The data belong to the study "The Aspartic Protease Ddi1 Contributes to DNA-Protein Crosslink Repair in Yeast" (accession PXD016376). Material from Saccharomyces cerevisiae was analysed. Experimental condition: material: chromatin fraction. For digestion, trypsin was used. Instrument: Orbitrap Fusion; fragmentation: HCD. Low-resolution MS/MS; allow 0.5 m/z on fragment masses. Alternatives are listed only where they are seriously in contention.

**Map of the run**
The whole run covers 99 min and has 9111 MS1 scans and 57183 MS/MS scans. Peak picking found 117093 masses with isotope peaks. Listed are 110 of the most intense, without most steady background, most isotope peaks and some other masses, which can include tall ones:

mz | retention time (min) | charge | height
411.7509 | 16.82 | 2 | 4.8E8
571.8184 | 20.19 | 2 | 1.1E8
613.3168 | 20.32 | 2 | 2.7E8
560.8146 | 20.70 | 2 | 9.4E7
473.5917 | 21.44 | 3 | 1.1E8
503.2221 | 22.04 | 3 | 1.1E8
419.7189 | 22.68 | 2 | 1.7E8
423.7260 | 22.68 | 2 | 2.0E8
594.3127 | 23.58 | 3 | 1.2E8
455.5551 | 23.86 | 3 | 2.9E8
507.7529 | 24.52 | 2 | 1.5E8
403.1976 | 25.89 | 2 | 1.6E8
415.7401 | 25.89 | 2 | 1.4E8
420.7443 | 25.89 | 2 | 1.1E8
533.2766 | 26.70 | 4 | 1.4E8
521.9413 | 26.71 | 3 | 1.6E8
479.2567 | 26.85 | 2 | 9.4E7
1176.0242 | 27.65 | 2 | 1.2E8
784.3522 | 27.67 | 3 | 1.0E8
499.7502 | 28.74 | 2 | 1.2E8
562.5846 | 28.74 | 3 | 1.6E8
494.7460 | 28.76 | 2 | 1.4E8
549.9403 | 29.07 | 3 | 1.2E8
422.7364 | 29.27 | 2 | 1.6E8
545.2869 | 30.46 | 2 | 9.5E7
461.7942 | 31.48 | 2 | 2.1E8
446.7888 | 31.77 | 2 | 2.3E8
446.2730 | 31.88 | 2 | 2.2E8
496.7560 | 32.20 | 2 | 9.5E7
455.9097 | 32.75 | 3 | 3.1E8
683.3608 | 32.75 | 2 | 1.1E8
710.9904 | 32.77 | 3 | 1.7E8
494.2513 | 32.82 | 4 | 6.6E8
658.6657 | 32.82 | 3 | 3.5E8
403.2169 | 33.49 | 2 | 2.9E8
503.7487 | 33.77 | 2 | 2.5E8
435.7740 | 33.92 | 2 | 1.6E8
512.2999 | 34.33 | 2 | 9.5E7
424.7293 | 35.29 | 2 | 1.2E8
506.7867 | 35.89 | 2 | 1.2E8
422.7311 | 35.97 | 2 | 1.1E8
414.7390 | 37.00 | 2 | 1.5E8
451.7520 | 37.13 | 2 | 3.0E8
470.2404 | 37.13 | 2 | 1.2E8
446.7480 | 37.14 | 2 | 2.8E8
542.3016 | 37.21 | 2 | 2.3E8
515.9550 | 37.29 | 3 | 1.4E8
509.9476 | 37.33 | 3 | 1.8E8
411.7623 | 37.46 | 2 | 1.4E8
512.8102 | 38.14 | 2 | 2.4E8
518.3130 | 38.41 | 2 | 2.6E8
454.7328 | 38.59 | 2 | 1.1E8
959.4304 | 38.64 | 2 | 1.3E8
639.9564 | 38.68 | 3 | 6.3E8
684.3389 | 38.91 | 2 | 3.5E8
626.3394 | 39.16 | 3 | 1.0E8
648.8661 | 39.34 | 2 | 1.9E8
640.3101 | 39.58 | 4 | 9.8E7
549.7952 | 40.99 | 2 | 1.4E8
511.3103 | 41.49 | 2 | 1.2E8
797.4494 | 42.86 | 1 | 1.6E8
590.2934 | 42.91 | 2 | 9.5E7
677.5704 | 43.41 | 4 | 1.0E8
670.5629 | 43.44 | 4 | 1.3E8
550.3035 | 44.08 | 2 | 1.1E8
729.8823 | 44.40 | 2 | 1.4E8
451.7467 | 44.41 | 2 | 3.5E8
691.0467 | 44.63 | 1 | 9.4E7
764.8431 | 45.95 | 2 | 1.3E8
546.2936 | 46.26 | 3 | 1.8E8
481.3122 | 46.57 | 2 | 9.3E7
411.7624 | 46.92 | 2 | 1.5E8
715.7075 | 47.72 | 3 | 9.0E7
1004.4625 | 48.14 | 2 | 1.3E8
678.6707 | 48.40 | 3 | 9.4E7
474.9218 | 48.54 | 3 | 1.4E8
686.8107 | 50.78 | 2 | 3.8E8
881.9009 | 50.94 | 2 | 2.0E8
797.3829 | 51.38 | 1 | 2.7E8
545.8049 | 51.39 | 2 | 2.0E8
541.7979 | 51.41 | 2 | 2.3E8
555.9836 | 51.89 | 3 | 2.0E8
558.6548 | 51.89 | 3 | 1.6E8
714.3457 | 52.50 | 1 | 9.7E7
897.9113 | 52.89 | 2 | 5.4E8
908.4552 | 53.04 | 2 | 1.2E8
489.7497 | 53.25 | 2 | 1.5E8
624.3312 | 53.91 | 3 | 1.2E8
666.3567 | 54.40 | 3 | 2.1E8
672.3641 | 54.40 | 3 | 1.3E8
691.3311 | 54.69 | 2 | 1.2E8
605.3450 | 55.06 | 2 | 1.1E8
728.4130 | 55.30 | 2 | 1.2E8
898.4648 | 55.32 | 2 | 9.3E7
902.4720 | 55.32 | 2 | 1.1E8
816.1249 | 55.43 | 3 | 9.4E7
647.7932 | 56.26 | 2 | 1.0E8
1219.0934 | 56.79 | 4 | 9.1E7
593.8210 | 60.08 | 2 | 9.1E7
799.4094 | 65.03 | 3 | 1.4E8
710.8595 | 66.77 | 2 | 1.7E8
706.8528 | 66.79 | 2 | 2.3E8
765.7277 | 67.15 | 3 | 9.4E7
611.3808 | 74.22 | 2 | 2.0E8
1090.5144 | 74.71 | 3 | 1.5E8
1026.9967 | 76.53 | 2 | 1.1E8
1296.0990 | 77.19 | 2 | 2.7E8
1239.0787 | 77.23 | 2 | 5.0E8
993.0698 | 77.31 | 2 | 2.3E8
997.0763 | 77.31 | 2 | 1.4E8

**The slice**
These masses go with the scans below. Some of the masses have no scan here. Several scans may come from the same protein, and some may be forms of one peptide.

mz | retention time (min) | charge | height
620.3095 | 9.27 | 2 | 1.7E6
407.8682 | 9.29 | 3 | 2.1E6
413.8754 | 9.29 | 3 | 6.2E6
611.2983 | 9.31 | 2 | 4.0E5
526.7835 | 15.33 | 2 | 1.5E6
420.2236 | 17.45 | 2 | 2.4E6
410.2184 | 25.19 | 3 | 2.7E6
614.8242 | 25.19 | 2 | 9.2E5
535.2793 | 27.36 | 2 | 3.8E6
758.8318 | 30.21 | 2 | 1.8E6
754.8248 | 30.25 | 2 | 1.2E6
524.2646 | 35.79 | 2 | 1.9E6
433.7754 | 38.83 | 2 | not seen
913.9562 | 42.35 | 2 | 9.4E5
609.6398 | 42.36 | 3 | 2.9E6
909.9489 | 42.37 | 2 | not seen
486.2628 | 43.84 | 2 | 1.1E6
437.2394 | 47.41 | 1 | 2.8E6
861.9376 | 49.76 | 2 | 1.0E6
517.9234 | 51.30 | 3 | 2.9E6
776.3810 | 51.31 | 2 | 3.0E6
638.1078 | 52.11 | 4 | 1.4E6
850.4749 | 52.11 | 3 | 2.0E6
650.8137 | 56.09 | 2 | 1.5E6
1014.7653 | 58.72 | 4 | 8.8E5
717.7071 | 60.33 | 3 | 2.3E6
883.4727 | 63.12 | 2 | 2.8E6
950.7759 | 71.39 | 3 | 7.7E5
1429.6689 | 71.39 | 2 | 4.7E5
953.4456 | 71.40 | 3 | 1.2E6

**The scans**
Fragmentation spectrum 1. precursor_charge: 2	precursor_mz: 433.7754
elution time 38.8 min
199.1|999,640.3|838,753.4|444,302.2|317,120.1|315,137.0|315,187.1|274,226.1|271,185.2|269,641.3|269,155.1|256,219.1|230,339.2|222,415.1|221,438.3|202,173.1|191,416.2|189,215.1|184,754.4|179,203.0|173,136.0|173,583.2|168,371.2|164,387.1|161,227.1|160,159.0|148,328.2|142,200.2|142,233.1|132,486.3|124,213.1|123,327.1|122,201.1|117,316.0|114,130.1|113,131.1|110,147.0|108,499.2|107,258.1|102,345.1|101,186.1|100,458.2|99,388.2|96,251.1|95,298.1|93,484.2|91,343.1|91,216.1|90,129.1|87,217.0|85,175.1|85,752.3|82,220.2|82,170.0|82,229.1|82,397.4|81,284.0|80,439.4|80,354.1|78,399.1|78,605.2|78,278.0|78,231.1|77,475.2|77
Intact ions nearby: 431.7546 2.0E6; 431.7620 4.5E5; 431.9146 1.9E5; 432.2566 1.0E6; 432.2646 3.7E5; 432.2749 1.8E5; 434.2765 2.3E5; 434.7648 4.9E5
Explained peaks: 137.0 = y1-H2O | 155.1 = y1 | 199.1 = a2 | 226.1 = y2 | 227.1 = b2 | 339.2 = y3 | 438.3 = y4 | 439.4 = y4 iso1 | 640.3 = y6 | 753.4 = y7 | 754.4 = y7 iso1
Interpretation: ILSDVLAK[Label:13C(6)15N(2)] (very strong)
Protein: Elongator complex protein 6 (ELP6, Q04868)

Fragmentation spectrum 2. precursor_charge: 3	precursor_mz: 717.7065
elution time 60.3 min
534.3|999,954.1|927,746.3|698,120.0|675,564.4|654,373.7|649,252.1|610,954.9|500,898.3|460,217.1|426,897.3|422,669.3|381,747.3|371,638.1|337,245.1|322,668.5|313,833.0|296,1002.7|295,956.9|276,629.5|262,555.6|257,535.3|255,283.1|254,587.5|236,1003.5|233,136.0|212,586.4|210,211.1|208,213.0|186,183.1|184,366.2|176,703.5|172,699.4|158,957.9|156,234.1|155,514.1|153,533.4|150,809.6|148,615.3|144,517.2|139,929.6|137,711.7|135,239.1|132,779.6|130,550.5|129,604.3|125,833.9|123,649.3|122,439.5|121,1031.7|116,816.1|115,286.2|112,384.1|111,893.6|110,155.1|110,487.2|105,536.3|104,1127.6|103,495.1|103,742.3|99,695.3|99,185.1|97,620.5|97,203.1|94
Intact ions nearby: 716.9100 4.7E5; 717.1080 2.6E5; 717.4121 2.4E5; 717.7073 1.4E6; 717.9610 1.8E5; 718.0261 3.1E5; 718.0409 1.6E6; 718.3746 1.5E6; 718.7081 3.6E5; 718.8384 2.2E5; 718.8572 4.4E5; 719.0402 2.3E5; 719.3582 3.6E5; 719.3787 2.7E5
Explained peaks: 120.0 = imm(F) | 136.0 = imm(Y) | 155.1 = y1 | 217.1 = a2 | 234.1 = y2-H2O | 245.1 = b2 | 252.1 = y2 | 366.2 = y3 | 373.7 = y7(2+) | 439.5 = y8(2+) | 487.2 = b4 | 517.2 = y5-NH3 | 534.3 = y5 | 535.3 = y5 iso1 | 587.5 = b9(2+) | 638.1 = b10(2+) | 649.3 = y6 | 703.5 = b11(2+) | 711.7 = precursor-H2O(3+) | 746.3 = y7 | 747.3 = y7 iso1 | 809.6 = b13(2+) | 833.0 = y14(2+) | 893.6 = b15(2+) | 897.3 = y15(2+) | 954.1 = y16(2+) | 1002.7 = y17(2+)
Interpretation: FPLEIR[Label:13C(6)15N(4)]PFYTMPDPANPK[Label:13C(6)15N(2)] (very strong)
Protein: Aspartate--tRNA ligase, cytoplasmic (DPS1, P04802)

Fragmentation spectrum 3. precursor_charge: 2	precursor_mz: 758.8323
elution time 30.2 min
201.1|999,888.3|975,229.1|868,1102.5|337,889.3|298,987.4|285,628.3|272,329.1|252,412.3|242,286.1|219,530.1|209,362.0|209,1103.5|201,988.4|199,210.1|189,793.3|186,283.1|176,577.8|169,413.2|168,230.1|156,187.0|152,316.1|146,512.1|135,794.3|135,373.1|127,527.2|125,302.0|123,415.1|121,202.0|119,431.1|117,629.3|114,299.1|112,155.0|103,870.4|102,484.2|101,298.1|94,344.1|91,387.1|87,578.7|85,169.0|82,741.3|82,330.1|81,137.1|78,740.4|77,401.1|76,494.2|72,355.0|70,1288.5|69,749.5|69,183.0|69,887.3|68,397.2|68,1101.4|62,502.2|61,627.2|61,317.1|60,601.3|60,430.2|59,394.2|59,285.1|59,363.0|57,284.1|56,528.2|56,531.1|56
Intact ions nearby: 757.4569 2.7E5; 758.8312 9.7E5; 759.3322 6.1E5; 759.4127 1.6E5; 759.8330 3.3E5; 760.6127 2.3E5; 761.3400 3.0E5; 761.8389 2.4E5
Explained peaks: 137.1 = y1-H2O | 155.0 = y1 | 201.1 = a2 | 229.1 = b2 | 283.1 = y3 | 286.1 = b3 | 387.1 = a4 | 394.2 = y4-H2O | 397.2 = b4-H2O | 412.3 = y4 | 415.1 = b4 | 494.2 = y9(2+) | 502.2 = a5 | 512.1 = b5-H2O | 527.2 = y5 | 528.2 = y5 iso1 | 530.1 = b5 | 531.1 = b5 iso1 | 601.3 = a6 | 628.3 = y6 | 629.3 = b6 | 741.3 = y7-H2O | 870.4 = y8-H2O | 888.3 = y8 | 987.4 = y9 | 988.4 = y9 iso1 | 1102.5 = y10 | 1103.5 = y10 iso1 | 1288.5 = y12
Interpretation: VEGEDVEMTDEGAK[Label:13C(6)15N(2)] (very strong)
Protein: Cell division control protein 48 (CDC48, P25694)

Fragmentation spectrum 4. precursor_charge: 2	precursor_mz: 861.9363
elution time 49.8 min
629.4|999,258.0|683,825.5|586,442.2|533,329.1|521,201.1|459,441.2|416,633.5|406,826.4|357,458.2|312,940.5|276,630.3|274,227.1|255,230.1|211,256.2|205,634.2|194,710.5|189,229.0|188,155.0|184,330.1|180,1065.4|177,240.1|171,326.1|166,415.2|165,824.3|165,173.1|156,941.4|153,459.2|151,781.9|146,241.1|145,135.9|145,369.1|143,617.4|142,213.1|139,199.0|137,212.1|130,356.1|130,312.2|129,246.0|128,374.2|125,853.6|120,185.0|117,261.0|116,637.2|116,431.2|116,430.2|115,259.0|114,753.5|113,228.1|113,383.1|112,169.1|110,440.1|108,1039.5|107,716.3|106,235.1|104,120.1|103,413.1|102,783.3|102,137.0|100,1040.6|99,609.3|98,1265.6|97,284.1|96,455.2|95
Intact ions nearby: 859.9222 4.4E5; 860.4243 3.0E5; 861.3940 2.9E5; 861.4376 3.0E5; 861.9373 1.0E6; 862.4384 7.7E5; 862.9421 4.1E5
Explained peaks: 135.9 = imm(Y) | 155.0 = y1 | 173.1 = a2 | 201.1 = b2 | 256.2 = y2 | 329.1 = b3 | 369.1 = y3 | 430.2 = a4 | 440.1 = b4-H2O | 441.2 = b4-NH3 | 458.2 = b4 | 629.4 = y5 | 630.3 = y5 iso1 | 633.5 = y11(2+) | 783.3 = b7 | 825.5 = y7 | 826.4 = y7 iso1 | 940.5 = y8 | 941.4 = y8 iso1 | 1039.5 = y9 | 1265.6 = y11
Interpretation: AEQEPEVDPVPYITK[Label:13C(6)15N(2)] (very strong)
Protein: Cell division control protein 48 (CDC48, P25694)

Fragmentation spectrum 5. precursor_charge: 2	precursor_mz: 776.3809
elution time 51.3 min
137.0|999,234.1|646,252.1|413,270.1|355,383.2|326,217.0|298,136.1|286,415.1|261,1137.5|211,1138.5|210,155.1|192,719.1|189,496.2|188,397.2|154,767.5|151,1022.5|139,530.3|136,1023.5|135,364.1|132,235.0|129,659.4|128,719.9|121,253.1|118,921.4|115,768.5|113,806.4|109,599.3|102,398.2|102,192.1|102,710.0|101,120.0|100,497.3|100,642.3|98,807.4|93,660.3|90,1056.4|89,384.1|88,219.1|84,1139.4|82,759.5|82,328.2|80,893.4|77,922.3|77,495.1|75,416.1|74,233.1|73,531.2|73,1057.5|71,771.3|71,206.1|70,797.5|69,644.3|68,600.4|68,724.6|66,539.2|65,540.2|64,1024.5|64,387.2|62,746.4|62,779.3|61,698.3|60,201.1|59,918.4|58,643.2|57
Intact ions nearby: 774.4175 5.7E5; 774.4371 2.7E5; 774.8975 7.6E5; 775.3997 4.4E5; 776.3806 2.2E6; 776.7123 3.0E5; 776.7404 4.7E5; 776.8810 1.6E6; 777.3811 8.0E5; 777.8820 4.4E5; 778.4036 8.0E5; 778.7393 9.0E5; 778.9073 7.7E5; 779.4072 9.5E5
Explained peaks: 120.0 = imm(F) | 136.1 = imm(Y) | 137.0 = y1-H2O | 155.1 = y1 | 234.1 = b2-H2O | 252.1 = b2 | 270.1 = y2 | 383.2 = y3 | 384.1 = y3 iso1 | 387.2 = a3 | 397.2 = b3-H2O | 415.1 = b3 | 416.1 = b3 iso1 | 496.2 = y4 | 659.4 = y5 | 710.0 = y11-H2O(2+) | 746.4 = b6 | 767.5 = precursor-H2O(2+) | 806.4 = y6 | 893.4 = b7 | 921.4 = y7 | 922.3 = y7 iso1 | 1022.5 = y8 | 1056.4 = b8 | 1057.5 = b8 iso1 | 1137.5 = y9
Interpretation: DK[Label:13C(6)15N(2)]YDTDFYILDK[Label:13C(6)15N(2)] (very strong)
Protein: Aspartate--tRNA ligase, cytoplasmic (DPS1, P04802)

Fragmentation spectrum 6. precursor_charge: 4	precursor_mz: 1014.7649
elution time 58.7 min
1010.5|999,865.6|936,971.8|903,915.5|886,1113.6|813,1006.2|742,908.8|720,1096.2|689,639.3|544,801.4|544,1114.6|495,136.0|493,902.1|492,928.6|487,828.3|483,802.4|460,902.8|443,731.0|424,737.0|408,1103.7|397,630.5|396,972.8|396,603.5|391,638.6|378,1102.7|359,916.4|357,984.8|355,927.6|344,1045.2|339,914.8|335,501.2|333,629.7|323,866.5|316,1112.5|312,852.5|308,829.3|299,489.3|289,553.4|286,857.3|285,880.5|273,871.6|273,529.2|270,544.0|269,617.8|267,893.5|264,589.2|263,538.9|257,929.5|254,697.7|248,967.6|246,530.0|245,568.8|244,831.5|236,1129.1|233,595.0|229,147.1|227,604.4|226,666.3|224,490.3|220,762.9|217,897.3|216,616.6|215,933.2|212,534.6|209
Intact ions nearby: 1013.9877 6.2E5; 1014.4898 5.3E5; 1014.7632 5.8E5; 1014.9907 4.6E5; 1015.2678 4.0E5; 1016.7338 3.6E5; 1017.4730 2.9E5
Explained peaks: 136.0 = imm(Y) | 147.1 = y1 | 603.5 = b11(2+) | 617.8 = y11(2+) | 737.0 = b14(2+) | 801.4 = b15(2+) | 828.3 = y7 | 829.3 = y7 iso1 | 865.6 = b16(2+) | 880.5 = b8 | 927.6 = y8 | 967.6 = b9 | 971.8 = b18(2+) | 984.8 = y27(3+) | 1045.2 = b19(2+) | 1102.7 = b20(2+)
Interpretation: RAPLSLLESHTAPVEQVIFDSTDNTVGYSVSQDHTIK at M+1 (strong)
Protein: Ribosome biogenesis protein YTM1 (YTM1, Q12024)

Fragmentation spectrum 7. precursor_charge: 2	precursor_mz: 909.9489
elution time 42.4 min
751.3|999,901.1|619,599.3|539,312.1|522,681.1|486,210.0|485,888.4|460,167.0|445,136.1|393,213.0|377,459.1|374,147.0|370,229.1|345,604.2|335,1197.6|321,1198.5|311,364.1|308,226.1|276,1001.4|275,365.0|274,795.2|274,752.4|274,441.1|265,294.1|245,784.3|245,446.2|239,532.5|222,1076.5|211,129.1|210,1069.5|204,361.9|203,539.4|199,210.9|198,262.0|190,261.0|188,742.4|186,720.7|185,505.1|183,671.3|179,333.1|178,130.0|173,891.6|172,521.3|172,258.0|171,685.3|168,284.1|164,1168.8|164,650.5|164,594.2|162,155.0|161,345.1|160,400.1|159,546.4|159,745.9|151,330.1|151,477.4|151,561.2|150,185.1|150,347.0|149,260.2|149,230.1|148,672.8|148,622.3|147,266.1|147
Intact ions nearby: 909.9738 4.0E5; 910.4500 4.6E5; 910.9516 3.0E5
Explained peaks: 129.1 = y1-H2O | 136.1 = imm(Y) | 147.0 = y1 | 213.0 = b2-H2O | 312.1 = b3-H2O | 330.1 = b3 | 441.1 = b4-H2O | 459.1 = b4 | 539.4 = y4 | 594.2 = a5 | 599.3 = y10(2+) | 604.2 = b5-H2O | 622.3 = b5 | 681.1 = y11(2+) | 751.3 = y6 | 752.4 = y6 iso1 | 795.2 = y13(2+) | 888.4 = y7 | 901.1 = precursor-H2O(2+) | 1001.4 = y8 | 1197.6 = y10
Interpretation: ETVEYPVLHPDQYTK (very strong)
Protein: Cell division control protein 48 (CDC48, P25694)

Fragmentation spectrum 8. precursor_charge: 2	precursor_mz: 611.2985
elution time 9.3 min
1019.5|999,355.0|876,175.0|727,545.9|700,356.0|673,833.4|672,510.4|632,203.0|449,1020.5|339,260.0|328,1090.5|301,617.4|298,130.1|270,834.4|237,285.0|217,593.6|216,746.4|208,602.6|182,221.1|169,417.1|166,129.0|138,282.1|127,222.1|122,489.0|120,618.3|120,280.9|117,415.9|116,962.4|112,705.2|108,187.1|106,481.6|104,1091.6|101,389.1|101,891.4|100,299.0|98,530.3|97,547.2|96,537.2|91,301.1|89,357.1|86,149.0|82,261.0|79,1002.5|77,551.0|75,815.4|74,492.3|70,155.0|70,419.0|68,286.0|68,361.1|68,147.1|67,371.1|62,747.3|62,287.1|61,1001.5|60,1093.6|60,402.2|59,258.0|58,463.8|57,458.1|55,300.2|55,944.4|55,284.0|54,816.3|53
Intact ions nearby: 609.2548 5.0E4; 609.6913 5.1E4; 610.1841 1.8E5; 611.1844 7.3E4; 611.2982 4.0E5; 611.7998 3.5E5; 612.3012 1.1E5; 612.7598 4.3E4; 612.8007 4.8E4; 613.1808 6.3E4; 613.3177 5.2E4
Explained peaks: 129.0 = y1-H2O | 147.1 = y1 | 175.0 = a2 | 203.0 = b2 | 260.0 = b3 | 361.1 = a4 | 371.1 = b4-H2O | 389.1 = b4 | 458.1 = b5-H2O | 510.4 = y9(2+) | 530.3 = y4 | 545.9 = y10(2+) | 602.6 = precursor-H2O(2+) | 617.4 = y5 | 618.3 = y5 iso1 | 746.4 = y6 | 747.3 = y6 iso1 | 815.4 = y7-H2O | 833.4 = y7 | 834.4 = y7 iso1 | 891.4 = a9 | 944.4 = y8-H2O | 962.4 = y8 | 1001.5 = y9-H2O | 1002.5 = y9-NH3 | 1019.5 = y9 | 1020.5 = y9 iso1 | 1090.5 = y10 | 1091.6 = y10 iso1
Interpretation: MAGESESNLRK (very strong)
Protein: Cell division control protein 48 (CDC48, P25694)

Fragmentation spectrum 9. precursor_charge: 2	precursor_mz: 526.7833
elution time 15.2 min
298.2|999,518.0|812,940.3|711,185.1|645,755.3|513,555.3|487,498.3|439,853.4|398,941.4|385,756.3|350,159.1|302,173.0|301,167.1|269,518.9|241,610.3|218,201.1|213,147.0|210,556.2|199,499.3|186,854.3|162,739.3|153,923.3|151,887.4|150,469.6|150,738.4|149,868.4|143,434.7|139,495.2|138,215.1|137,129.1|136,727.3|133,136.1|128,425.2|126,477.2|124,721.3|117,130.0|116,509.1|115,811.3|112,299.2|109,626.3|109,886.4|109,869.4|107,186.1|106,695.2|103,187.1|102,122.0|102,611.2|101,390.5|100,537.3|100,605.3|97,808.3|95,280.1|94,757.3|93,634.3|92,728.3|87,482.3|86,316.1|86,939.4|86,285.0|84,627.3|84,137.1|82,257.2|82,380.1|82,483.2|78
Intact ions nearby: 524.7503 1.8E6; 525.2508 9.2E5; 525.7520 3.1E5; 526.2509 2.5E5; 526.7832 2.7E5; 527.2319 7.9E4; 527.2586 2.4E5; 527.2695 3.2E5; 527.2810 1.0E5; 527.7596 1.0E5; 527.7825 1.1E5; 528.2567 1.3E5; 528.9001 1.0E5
Explained peaks: 167.1 = y1-H2O | 185.1 = y1 | 280.1 = y2-H2O | 298.2 = y2 | 498.3 = y4 | 499.3 = y4 iso1 | 518.0 = precursor-H2O(2+) | 537.3 = b5-H2O | 555.3 = b5 | 556.2 = b5 iso1 | 626.3 = b6 | 727.3 = a7 | 755.3 = b7 | 868.4 = b8 | 886.4 = y8
Interpretation: R[Label:13C(6)15N(4)]SVSDAELR[Label:13C(6)15N(4)] (very strong)
Protein: Cell division control protein 48 (CDC48, P25694)

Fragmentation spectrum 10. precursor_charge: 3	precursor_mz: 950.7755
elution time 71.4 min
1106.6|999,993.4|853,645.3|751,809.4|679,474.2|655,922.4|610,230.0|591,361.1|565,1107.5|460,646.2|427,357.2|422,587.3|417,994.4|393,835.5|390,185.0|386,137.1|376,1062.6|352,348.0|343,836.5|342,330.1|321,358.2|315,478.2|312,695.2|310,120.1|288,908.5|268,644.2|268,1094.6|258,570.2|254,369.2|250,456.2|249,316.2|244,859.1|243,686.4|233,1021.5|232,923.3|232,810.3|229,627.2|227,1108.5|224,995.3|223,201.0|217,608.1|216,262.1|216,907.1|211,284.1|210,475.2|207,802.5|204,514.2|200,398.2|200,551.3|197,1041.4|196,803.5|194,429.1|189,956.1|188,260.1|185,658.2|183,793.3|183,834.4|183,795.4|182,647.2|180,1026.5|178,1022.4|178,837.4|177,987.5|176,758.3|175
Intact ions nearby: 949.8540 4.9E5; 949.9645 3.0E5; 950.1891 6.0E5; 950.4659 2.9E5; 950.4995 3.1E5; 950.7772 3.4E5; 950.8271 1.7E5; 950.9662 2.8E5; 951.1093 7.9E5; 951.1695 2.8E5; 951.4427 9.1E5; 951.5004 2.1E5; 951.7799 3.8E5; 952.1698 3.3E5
Explained peaks: 230.0 = b2 | 262.1 = y2 | 361.1 = b3 | 456.2 = b4-H2O | 474.2 = b4 | 475.2 = b4 iso1 | 570.2 = b5-NH3 | 587.3 = b5 | 608.1 = y5 | 686.4 = b6 | 695.2 = y6 | 809.4 = y7 | 810.3 = y7 iso1 | 922.4 = y8 | 923.3 = y8 iso1 | 956.1 = b18-H2O(2+) | 987.5 = b9 | 993.4 = y9 | 994.4 = y9 iso1 | 1021.5 = b19(2+) | 1106.6 = y10 | 1107.5 = y10 iso1
Interpretation: DNMLLVDDAINDDNSVIAINSNTMDK (very strong)
Protein: Cell division control protein 48 (CDC48, P25694)

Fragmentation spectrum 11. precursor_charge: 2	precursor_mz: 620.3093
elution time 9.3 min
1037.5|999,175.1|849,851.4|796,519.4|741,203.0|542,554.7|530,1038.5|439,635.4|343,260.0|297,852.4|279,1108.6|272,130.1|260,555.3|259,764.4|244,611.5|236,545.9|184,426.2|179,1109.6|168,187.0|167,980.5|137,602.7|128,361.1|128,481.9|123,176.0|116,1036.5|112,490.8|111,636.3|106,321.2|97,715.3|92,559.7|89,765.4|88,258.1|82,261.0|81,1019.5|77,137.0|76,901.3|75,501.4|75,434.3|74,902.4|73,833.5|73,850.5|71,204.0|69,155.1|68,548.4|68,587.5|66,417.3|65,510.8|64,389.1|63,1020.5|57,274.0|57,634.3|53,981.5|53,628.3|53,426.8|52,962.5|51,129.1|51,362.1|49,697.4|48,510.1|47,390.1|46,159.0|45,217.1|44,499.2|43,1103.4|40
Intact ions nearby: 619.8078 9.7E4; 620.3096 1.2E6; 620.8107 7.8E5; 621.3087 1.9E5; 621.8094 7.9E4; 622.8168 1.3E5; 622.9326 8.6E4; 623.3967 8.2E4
Against scan 8, this peptide measures about 18.02 Da heavier. Recurring here: that scan's b2, b3 and b4. Shifted by that mass: scan 8's y4 to 548.4, y5 to 635.4, y6 to 764.4, y7 to 851.4, y8 to 980.5.
Explained peaks: 137.0 = y1-H2O | 155.1 = y1 | 175.1 = a2 | 203.0 = b2 | 260.0 = b3 | 321.2 = y2 | 361.1 = a4 | 389.1 = b4 | 426.2 = y7(2+) | 434.3 = y3 | 481.9 = y8-H2O(2+) | 490.8 = y8(2+) | 519.4 = y9(2+) | 545.9 = y10-H2O(2+) | 548.4 = y4 | 554.7 = y10(2+) | 611.5 = precursor-H2O(2+) | 635.4 = y5 | 636.3 = y5 iso1 | 764.4 = y6 | 765.4 = y6 iso1 | 833.5 = y7-H2O | 851.4 = y7 | 852.4 = y7 iso1 | 901.3 = b9-H2O | 962.5 = y8-H2O | 980.5 = y8 | 981.5 = y8 iso1 | 1019.5 = y9-H2O | 1037.5 = y9 | 1038.5 = y9 iso1 | 1108.6 = y10 | 1109.6 = y10 iso1
Interpretation: MAGESESNLR[Label:13C(6)15N(4)]K[Label:13C(6)15N(2)] (very strong)
Protein: Cell division control protein 48 (CDC48, P25694)

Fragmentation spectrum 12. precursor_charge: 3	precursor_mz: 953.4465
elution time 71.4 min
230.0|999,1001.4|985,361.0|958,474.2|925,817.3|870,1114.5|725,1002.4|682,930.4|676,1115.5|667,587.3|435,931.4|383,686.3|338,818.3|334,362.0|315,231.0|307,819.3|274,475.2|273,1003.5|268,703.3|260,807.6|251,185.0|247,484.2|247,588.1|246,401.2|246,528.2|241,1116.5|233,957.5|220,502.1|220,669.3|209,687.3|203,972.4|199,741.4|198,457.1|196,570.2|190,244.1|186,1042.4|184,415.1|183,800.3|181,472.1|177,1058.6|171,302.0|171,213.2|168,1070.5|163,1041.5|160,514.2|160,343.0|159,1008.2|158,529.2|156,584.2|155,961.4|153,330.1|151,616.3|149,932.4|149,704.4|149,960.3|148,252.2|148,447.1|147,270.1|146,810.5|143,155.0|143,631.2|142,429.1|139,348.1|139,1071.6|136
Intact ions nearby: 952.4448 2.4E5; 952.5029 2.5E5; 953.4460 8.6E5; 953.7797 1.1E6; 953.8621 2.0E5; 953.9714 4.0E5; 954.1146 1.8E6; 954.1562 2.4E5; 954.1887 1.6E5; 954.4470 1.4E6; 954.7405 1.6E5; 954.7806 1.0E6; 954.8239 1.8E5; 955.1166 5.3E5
Compared with scan 10, the neutral mass is about 8.01 Da heavier. Shared peaks include that scan's b2, b3, b4, b5 and b6. Shifted by that mass: that scan's y2 to 270.1, y5 to 616.3, y6 to 703.3, y7 to 817.3, y8 to 930.4.
Explained peaks: 155.0 = y1 | 230.0 = b2 | 270.1 = y2 | 343.0 = b3-H2O | 361.0 = b3 | 362.0 = b3 iso1 | 401.2 = y3 | 457.1 = b4-NH3 | 474.2 = b4 | 475.2 = b4 iso1 | 484.2 = y4-H2O | 502.1 = y4 | 570.2 = b5-NH3 | 587.3 = b5 | 616.3 = y5 | 669.3 = b6-NH3 | 686.3 = b6 | 703.3 = y6 | 704.4 = y6 iso1 | 800.3 = y7-NH3 | 817.3 = y7 | 818.3 = y7 iso1 | 930.4 = y8 | 931.4 = y8 iso1 | 1001.4 = y9 | 1002.4 = y9 iso1 | 1114.5 = y10
Interpretation: DNMLLVDDAINDDNSVIAINSNTMDK[Label:13C(6)15N(2)] (very strong)
Protein: Cell division control protein 48 (CDC48, P25694)

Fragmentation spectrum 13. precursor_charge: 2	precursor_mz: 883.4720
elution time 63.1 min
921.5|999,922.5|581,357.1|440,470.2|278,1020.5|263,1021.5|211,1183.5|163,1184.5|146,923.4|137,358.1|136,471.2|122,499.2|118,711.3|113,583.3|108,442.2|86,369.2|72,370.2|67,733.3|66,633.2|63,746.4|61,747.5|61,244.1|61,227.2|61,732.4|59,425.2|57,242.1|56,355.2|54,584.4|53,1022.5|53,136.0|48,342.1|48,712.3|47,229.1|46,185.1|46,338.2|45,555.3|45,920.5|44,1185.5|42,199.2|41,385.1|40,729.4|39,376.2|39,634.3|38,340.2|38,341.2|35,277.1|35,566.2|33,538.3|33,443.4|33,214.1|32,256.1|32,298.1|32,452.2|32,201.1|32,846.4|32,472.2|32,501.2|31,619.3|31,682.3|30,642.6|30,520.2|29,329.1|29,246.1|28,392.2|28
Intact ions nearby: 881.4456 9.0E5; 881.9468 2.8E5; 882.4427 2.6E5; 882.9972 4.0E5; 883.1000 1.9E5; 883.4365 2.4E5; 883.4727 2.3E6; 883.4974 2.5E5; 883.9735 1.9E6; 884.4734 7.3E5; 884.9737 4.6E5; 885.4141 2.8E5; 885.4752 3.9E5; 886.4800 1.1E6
Explained peaks: 136.0 = imm(Y) | 185.1 = y1 | 201.1 = a2 | 229.1 = b2 | 256.1 = y2 | 329.1 = a3 | 340.2 = b3-NH3 | 357.1 = b3 | 358.1 = b3 iso1 | 370.2 = y3 | 442.2 = a4 | 452.2 = b4-H2O | 470.2 = b4 | 499.2 = y4 | 555.3 = a5 | 566.2 = b5-NH3 | 583.3 = b5 | 584.4 = b5 iso1 | 711.3 = y6 | 712.3 = y6 iso1 | 729.4 = b6-NH3 | 746.4 = b6 | 921.5 = y8 | 922.5 = y8 iso1 | 1020.5 = y9 | 1021.5 = y9 iso1 | 1183.5 = y10 | 1184.5 = y10 iso1
Interpretation: LDQLIYVPLPDENAR[Label:13C(6)15N(4)] (very strong)
Protein: Cell division control protein 48 (CDC48, P25694)

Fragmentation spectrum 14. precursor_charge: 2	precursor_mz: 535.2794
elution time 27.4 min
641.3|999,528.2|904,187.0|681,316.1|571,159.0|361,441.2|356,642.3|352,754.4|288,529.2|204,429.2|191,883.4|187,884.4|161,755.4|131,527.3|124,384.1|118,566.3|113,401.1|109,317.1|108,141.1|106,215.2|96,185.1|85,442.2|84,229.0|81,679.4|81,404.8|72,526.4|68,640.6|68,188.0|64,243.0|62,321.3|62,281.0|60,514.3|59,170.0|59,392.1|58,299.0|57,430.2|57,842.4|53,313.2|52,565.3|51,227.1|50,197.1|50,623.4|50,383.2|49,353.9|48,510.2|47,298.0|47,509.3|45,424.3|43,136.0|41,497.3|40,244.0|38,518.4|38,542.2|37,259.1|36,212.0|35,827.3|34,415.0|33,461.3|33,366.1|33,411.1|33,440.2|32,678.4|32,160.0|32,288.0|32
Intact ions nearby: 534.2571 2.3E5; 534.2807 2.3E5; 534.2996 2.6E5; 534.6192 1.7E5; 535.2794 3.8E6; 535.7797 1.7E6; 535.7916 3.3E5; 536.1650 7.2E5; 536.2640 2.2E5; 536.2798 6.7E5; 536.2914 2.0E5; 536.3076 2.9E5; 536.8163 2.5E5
Explained peaks: 159.0 = a2 | 185.1 = y1 | 187.0 = b2 | 288.0 = a3 | 298.0 = b3-H2O | 313.2 = y2 | 316.1 = b3 | 366.1 = y3-H2O | 384.1 = y3 | 411.1 = b4-H2O | 424.3 = y4-NH3 | 429.2 = b4 | 430.2 = b4 iso1 | 441.2 = y4 | 442.2 = y4 iso1 | 510.2 = y5-H2O | 514.3 = a5 | 528.2 = y5 | 529.2 = y5 iso1 | 542.2 = b5 | 623.4 = y6-H2O | 641.3 = y6 | 642.3 = y6 iso1 | 754.4 = y7 | 755.4 = y7 iso1 | 883.4 = y8
Interpretation: GEEILSGAQR[Label:13C(6)15N(4)] (very strong)
Protein: Aspartate--tRNA ligase, cytoplasmic (DPS1, P04802)

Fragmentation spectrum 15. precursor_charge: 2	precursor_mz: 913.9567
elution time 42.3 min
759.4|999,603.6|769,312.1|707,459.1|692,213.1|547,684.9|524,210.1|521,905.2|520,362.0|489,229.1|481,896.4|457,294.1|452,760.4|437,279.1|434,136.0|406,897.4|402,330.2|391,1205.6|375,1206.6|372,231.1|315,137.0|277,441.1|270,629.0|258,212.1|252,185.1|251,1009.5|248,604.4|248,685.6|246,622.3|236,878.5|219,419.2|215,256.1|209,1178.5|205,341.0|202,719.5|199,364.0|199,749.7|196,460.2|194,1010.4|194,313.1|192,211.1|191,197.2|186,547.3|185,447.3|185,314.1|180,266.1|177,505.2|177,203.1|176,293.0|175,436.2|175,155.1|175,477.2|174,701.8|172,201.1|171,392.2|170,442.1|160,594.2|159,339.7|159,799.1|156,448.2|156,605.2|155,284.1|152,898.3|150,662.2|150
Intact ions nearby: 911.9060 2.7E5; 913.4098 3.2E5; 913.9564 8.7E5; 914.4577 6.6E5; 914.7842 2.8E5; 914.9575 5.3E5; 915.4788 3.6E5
Against scan 7, this peptide measures about 8.02 Da heavier. Recurring here: scan 7's b3, b4 and b5. Moved by the same mass: scan 7's y1 to 155.1, y4 to 547.3, y6 to 759.4, y7 to 896.4, y8 to 1009.5.
Explained peaks: 136.0 = imm(Y) | 155.1 = y1 | 203.1 = a2 | 213.1 = b2-H2O | 231.1 = b2 | 256.1 = y2 | 312.1 = b3-H2O | 330.2 = b3 | 419.2 = y3 | 441.1 = b4-H2O | 459.1 = b4 | 460.2 = b4 iso1 | 505.2 = y8(2+) | 547.3 = y4 | 594.2 = a5 | 603.6 = y10(2+) | 622.3 = b5 | 662.2 = y5 | 684.9 = y11(2+) | 759.4 = y6 | 760.4 = y6 iso1 | 799.1 = y13(2+) | 896.4 = y7 | 905.2 = precursor-H2O(2+) | 1009.5 = y8 | 1010.4 = y8 iso1 | 1205.6 = y10
Interpretation: ETVEYPVLHPDQYTK[Label:13C(6)15N(2)] (very strong)
Protein: Cell division control protein 48 (CDC48, P25694)

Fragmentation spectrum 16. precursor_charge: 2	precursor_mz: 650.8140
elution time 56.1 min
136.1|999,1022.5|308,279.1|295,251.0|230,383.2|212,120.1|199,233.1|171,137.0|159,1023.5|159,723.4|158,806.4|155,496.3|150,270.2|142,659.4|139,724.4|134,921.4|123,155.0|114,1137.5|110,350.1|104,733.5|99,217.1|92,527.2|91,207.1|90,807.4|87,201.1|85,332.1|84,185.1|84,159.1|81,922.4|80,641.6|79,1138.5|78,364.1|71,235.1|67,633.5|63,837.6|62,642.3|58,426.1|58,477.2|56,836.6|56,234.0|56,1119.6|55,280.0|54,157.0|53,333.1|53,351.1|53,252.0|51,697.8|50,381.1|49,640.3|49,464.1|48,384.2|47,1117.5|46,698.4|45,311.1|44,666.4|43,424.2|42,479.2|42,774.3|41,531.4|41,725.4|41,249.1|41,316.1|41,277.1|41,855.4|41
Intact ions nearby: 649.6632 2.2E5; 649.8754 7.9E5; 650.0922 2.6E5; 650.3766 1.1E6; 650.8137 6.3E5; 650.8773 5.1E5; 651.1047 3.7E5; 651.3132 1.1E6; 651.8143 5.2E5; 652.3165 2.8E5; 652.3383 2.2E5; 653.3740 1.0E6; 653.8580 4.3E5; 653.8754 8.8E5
Against scan 5, the neutral mass is about 251.13 Da lighter. Shared peaks include that scan's y2, y3, y4, y5, y6, y7, y8 and y9.
Explained peaks: 120.1 = imm(F) | 155.0 = y1 | 251.0 = a2 | 270.2 = y2 | 279.1 = b2 | 383.2 = y3 | 384.2 = y3 iso1 | 477.2 = b4-H2O | 479.2 = y4-NH3 | 496.3 = y4 | 659.4 = y5 | 806.4 = y6 | 807.4 = y6 iso1 | 921.4 = y7 | 922.4 = y7 iso1 | 1022.5 = y8 | 1023.5 = y8 iso1 | 1119.6 = y9-H2O | 1137.5 = y9 | 1138.5 = y9 iso1
Interpretation: YDTDFYILDK[Label:13C(6)15N(2)] (very strong)
Protein: Aspartate--tRNA ligase, cytoplasmic (DPS1, P04802)

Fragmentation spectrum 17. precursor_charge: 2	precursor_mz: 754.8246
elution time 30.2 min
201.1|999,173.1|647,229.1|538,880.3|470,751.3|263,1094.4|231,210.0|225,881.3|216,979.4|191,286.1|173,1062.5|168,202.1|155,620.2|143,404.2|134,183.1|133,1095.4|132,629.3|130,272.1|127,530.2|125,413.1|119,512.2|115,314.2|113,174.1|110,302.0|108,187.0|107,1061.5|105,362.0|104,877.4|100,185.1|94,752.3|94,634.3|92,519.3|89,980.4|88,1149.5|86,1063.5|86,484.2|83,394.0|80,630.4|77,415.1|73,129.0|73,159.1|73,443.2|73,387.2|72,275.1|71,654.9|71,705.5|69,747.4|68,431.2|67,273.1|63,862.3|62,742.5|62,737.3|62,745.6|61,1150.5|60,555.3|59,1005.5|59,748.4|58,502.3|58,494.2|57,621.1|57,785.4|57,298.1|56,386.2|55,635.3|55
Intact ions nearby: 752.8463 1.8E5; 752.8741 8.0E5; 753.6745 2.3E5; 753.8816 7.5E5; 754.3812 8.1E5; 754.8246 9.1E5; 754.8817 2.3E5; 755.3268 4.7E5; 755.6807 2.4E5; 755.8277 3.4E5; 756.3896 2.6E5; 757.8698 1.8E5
Relative to scan 3, the neutral mass is about 8.02 Da lighter. Shared peaks include scan 3's b2, b3, b4, b5 and b6. Shifted by that mass: that scan's y3 to 275.1, y4 to 404.2, y5 to 519.3, y6 to 620.2, y8 to 880.3.
Explained peaks: 129.0 = y1-H2O | 201.1 = a2 | 229.1 = b2 | 275.1 = y3 | 286.1 = b3 | 386.2 = y4-H2O | 404.2 = y4 | 415.1 = b4 | 512.2 = b5-H2O | 519.3 = y5 | 530.2 = b5 | 620.2 = y6 | 621.1 = y6 iso1 | 629.3 = b6 | 705.5 = y13(2+) | 751.3 = y7 | 752.3 = y7 iso1 | 862.3 = y8-H2O | 880.3 = y8 | 881.3 = y8 iso1 | 979.4 = y9 | 980.4 = y9 iso1 | 1094.4 = y10 | 1095.4 = y10 iso1
Interpretation: VEGEDVEMTDEGAK (very strong)
Protein: Cell division control protein 48 (CDC48, P25694)

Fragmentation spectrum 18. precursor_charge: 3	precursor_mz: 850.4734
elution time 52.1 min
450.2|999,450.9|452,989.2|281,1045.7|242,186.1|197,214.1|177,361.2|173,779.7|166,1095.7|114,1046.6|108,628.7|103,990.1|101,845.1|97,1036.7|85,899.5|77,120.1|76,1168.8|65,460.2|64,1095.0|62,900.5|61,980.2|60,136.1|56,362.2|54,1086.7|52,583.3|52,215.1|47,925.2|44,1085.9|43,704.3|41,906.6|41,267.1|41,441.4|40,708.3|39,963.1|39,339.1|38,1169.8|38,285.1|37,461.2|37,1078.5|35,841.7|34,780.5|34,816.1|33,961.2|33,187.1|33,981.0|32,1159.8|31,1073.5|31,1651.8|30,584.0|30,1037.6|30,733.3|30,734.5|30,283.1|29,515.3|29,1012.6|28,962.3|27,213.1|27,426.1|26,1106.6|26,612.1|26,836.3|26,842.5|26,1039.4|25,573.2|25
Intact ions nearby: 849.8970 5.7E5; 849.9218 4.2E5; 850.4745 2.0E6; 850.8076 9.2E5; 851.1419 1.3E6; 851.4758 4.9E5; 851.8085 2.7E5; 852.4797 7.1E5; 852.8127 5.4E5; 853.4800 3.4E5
Explained peaks: 120.1 = imm(F) | 186.1 = a2 | 214.1 = b2 | 339.1 = y3 | 361.2 = b3 | 362.2 = b3 iso1 | 450.2 = y8(2+) | 460.2 = b4 | 573.2 = b5 | 628.7 = y11(2+) | 779.7 = y21(3+) | 925.2 = y16(2+) | 989.2 = y18(2+) | 1036.7 = y19-H2O(2+) | 1045.7 = y19(2+) | 1168.8 = y21(2+)
Interpretation: NVFVIGATNR[Label:13C(6)15N(4)]PDQIDPAILR[Label:13C(6)15N(4)]PGR[Label:13C(6)15N(4)] (strong)
Protein: Cell division control protein 48 (CDC48, P25694)

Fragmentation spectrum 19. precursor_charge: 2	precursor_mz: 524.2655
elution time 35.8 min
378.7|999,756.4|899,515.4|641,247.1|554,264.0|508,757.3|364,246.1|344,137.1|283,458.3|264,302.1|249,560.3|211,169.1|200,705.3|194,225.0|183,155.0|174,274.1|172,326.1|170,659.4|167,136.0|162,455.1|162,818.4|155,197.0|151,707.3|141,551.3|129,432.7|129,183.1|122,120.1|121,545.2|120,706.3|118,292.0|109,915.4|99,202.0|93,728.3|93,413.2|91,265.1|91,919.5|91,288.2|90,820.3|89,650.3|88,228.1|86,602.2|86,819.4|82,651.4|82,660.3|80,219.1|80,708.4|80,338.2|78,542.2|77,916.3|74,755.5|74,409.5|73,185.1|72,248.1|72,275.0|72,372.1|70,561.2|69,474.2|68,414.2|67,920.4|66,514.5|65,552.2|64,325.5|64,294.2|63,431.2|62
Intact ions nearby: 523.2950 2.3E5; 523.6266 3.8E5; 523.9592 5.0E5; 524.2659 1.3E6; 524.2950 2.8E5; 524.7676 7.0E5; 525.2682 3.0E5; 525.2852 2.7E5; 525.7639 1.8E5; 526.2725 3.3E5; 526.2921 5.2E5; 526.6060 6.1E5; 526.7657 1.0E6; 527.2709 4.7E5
Explained peaks: 120.1 = imm(F) | 136.0 = imm(Y) | 137.1 = y1-H2O | 155.0 = y1 | 264.0 = a2 | 274.1 = b2-H2O | 292.0 = b2 | 302.1 = y2 | 372.1 = b3-NH3 | 378.7 = y6(2+) | 413.2 = y3-H2O | 431.2 = y3 | 515.4 = precursor-H2O(2+) | 542.2 = y4-H2O | 560.3 = y4 | 561.2 = y4 iso1 | 659.4 = y5 | 660.3 = y5 iso1 | 728.3 = b6-H2O | 756.4 = y6 | 757.3 = y6 iso1 | 919.5 = y7 | 920.4 = y7 iso1
Interpretation: QYPVEEFK[Label:13C(6)15N(2)] (very strong)
Protein: Aspartate--tRNA ligase, cytoplasmic (DPS1, P04802)

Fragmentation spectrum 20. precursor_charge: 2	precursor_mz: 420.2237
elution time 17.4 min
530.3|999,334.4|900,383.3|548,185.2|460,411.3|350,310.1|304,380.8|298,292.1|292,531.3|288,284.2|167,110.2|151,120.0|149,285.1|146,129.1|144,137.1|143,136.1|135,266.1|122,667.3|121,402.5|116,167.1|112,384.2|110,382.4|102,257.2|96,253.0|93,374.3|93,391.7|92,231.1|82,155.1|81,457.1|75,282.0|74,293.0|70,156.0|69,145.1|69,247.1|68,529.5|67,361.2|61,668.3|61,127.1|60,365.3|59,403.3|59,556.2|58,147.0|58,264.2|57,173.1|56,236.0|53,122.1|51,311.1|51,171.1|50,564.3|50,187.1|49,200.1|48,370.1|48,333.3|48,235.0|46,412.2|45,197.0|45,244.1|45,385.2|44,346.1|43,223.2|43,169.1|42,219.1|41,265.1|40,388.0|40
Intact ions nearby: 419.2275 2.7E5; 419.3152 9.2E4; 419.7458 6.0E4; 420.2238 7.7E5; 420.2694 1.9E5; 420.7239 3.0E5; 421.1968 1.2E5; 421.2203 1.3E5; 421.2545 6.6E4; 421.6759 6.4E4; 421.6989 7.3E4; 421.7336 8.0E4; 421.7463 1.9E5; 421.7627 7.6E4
Explained peaks: 110.2 = imm(H) | 120.0 = imm(F) | 145.1 = a2 | 155.1 = b2-H2O | 167.1 = y1-H2O | 173.1 = b2 | 185.2 = y1 | 284.2 = y2 | 292.1 = b3-H2O | 310.1 = b3 | 334.4 = y5(2+) | 365.3 = y3-H2O | 383.3 = y3 | 384.2 = y3 iso1 | 391.7 = y6(2+) | 411.3 = precursor-H2O(2+) | 457.1 = b4 | 530.3 = y4 | 531.3 = y4 iso1 | 556.2 = b5 | 667.3 = y5 | 668.3 = y5 iso1
Interpretation: GDHFVVR[Label:13C(6)15N(4)] (very strong)
Protein: Cell division control protein 48 (CDC48, P25694)

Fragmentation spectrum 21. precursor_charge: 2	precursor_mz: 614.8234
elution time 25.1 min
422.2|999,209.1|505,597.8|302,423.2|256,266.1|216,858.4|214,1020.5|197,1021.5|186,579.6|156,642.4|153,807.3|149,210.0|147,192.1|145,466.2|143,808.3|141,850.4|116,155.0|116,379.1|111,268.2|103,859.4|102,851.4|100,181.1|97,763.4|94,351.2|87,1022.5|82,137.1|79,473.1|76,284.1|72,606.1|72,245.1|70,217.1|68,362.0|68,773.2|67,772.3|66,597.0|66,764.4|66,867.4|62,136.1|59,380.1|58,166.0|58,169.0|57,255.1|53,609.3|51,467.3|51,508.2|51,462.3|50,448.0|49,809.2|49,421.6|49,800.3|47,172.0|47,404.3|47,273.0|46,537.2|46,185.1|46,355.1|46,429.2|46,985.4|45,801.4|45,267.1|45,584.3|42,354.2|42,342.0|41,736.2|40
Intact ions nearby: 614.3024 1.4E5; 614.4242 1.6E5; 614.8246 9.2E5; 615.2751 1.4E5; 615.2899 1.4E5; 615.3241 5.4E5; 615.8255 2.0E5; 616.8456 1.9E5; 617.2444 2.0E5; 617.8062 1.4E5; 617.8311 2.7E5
Explained peaks: 137.1 = y1-H2O | 155.0 = y1 | 181.1 = a2 | 209.1 = b2 | 266.1 = b3 | 268.2 = y2 | 351.2 = a4 | 379.1 = b4 | 422.2 = y4 | 423.2 = y4 iso1 | 466.2 = b5 | 467.3 = b5 iso1 | 537.2 = y5 | 763.4 = y7 | 807.3 = b8 | 850.4 = y8 | 1020.5 = y10
Interpretation: AHGLSPEDPGLK[Label:13C(6)15N(2)] (very strong)
Protein: Aspartate--tRNA ligase, cytoplasmic (DPS1, P04802)

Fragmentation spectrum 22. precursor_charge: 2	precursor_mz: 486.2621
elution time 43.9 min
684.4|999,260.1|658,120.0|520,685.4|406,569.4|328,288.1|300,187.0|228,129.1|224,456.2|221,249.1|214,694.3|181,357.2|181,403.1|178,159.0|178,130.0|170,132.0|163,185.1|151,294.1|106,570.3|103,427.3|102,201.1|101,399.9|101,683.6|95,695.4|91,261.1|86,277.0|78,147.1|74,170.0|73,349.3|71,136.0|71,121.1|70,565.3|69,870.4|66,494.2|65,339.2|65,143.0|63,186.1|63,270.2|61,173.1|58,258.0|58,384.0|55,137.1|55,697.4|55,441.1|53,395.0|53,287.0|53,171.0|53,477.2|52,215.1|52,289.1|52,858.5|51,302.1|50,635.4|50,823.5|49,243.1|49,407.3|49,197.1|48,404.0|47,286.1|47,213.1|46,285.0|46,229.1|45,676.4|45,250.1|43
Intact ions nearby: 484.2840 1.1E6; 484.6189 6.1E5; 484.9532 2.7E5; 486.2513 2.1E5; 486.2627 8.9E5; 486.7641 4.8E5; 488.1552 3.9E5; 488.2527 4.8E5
Explained peaks: 159.0 = imm(W) | 185.1 = y1 | 260.1 = a2 | 270.2 = b2-H2O | 288.1 = b2 | 339.2 = y3-H2O | 357.2 = y3 | 403.1 = b3 | 404.0 = b3 iso1 | 456.2 = y4 | 569.4 = y5 | 570.3 = y5 iso1 | 684.4 = y6 | 685.4 = y6 iso1 | 870.4 = y7
Interpretation: TWDLVTAR[Label:13C(6)15N(4)] (very strong)
Protein: Ribosome biogenesis protein YTM1 (YTM1, Q12024)

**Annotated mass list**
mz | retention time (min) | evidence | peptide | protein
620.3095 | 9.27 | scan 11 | MAGESESNLR[Label:13C(6)15N(4)]K[Label:13C(6)15N(2)] | CDC48
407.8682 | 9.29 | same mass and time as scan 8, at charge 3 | MAGESESNLRK | CDC48
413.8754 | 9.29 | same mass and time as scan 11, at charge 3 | MAGESESNLR[Label:13C(6)15N(4)]K[Label:13C(6)15N(2)] | CDC48
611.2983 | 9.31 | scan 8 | MAGESESNLRK | CDC48
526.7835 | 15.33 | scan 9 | R[Label:13C(6)15N(4)]SVSDAELR[Label:13C(6)15N(4)] | CDC48
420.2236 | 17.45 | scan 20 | GDHFVVR[Label:13C(6)15N(4)] | CDC48
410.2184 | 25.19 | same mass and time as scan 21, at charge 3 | AHGLSPEDPGLK[Label:13C(6)15N(2)] | DPS1
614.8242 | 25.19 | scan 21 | AHGLSPEDPGLK[Label:13C(6)15N(2)] | DPS1
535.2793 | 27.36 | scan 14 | GEEILSGAQR[Label:13C(6)15N(4)] | DPS1
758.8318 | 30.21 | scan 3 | VEGEDVEMTDEGAK[Label:13C(6)15N(2)] | CDC48
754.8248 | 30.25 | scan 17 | VEGEDVEMTDEGAK | CDC48
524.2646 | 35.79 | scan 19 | QYPVEEFK[Label:13C(6)15N(2)] | DPS1
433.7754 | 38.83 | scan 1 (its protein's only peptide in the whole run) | ILSDVLAK[Label:13C(6)15N(2)] | ELP6 (rests on one peptide)
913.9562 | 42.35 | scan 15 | ETVEYPVLHPDQYTK[Label:13C(6)15N(2)] | CDC48
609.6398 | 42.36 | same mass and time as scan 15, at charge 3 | ETVEYPVLHPDQYTK[Label:13C(6)15N(2)] | CDC48
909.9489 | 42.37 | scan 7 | ETVEYPVLHPDQYTK | CDC48
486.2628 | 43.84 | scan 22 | TWDLVTAR[Label:13C(6)15N(4)] | YTM1
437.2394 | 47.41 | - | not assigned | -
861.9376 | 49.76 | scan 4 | AEQEPEVDPVPYITK[Label:13C(6)15N(2)] | CDC48
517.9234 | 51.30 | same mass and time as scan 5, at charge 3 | DK[Label:13C(6)15N(2)]YDTDFYILDK[Label:13C(6)15N(2)] | DPS1
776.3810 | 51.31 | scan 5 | DK[Label:13C(6)15N(2)]YDTDFYILDK[Label:13C(6)15N(2)] | DPS1
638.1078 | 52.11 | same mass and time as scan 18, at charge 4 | NVFVIGATNR[Label:13C(6)15N(4)]PDQIDPAILR[Label:13C(6)15N(4)]PGR[Label:13C(6)15N(4)] | CDC48
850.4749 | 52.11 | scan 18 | NVFVIGATNR[Label:13C(6)15N(4)]PDQIDPAILR[Label:13C(6)15N(4)]PGR[Label:13C(6)15N(4)] | CDC48
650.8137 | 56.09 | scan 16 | YDTDFYILDK[Label:13C(6)15N(2)] | DPS1
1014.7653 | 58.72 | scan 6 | RAPLSLLESHTAPVEQVIFDSTDNTVGYSVSQDHTIK at M+1 | YTM1
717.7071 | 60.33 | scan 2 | FPLEIR[Label:13C(6)15N(4)]PFYTMPDPANPK[Label:13C(6)15N(2)] | DPS1
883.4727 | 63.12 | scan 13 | LDQLIYVPLPDENAR[Label:13C(6)15N(4)] | CDC48
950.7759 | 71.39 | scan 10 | DNMLLVDDAINDDNSVIAINSNTMDK | CDC48
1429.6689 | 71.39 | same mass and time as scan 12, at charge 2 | DNMLLVDDAINDDNSVIAINSNTMDK[Label:13C(6)15N(2)] | CDC48
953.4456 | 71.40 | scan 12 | DNMLLVDDAINDDNSVIAINSNTMDK[Label:13C(6)15N(2)] | CDC48

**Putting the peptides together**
- Scans 2, 5, 14, 16, 19 and 21: 6 peptides of Aspartate--tRNA ligase, cytoplasmic (DPS1, P04802). These scans cover residues 383-390, 436-465, 476-485 and 498-509 of its 557 residues.
- Scans 3, 4, 7, 8, 9, 10, 11, 12, 13, 15, 17, 18 and 20: 9 peptides of Cell division control protein 48 (CDC48, P25694). These scans cover residues 33-58, 159-165, 288-298, 501-515, 626-663, 727-755 and 767-775 of its 835 residues.
- Scans 6 and 22: 2 peptides of Ribosome biogenesis protein YTM1 (YTM1, Q12024). These scans cover residues 277-321 of its 460 residues.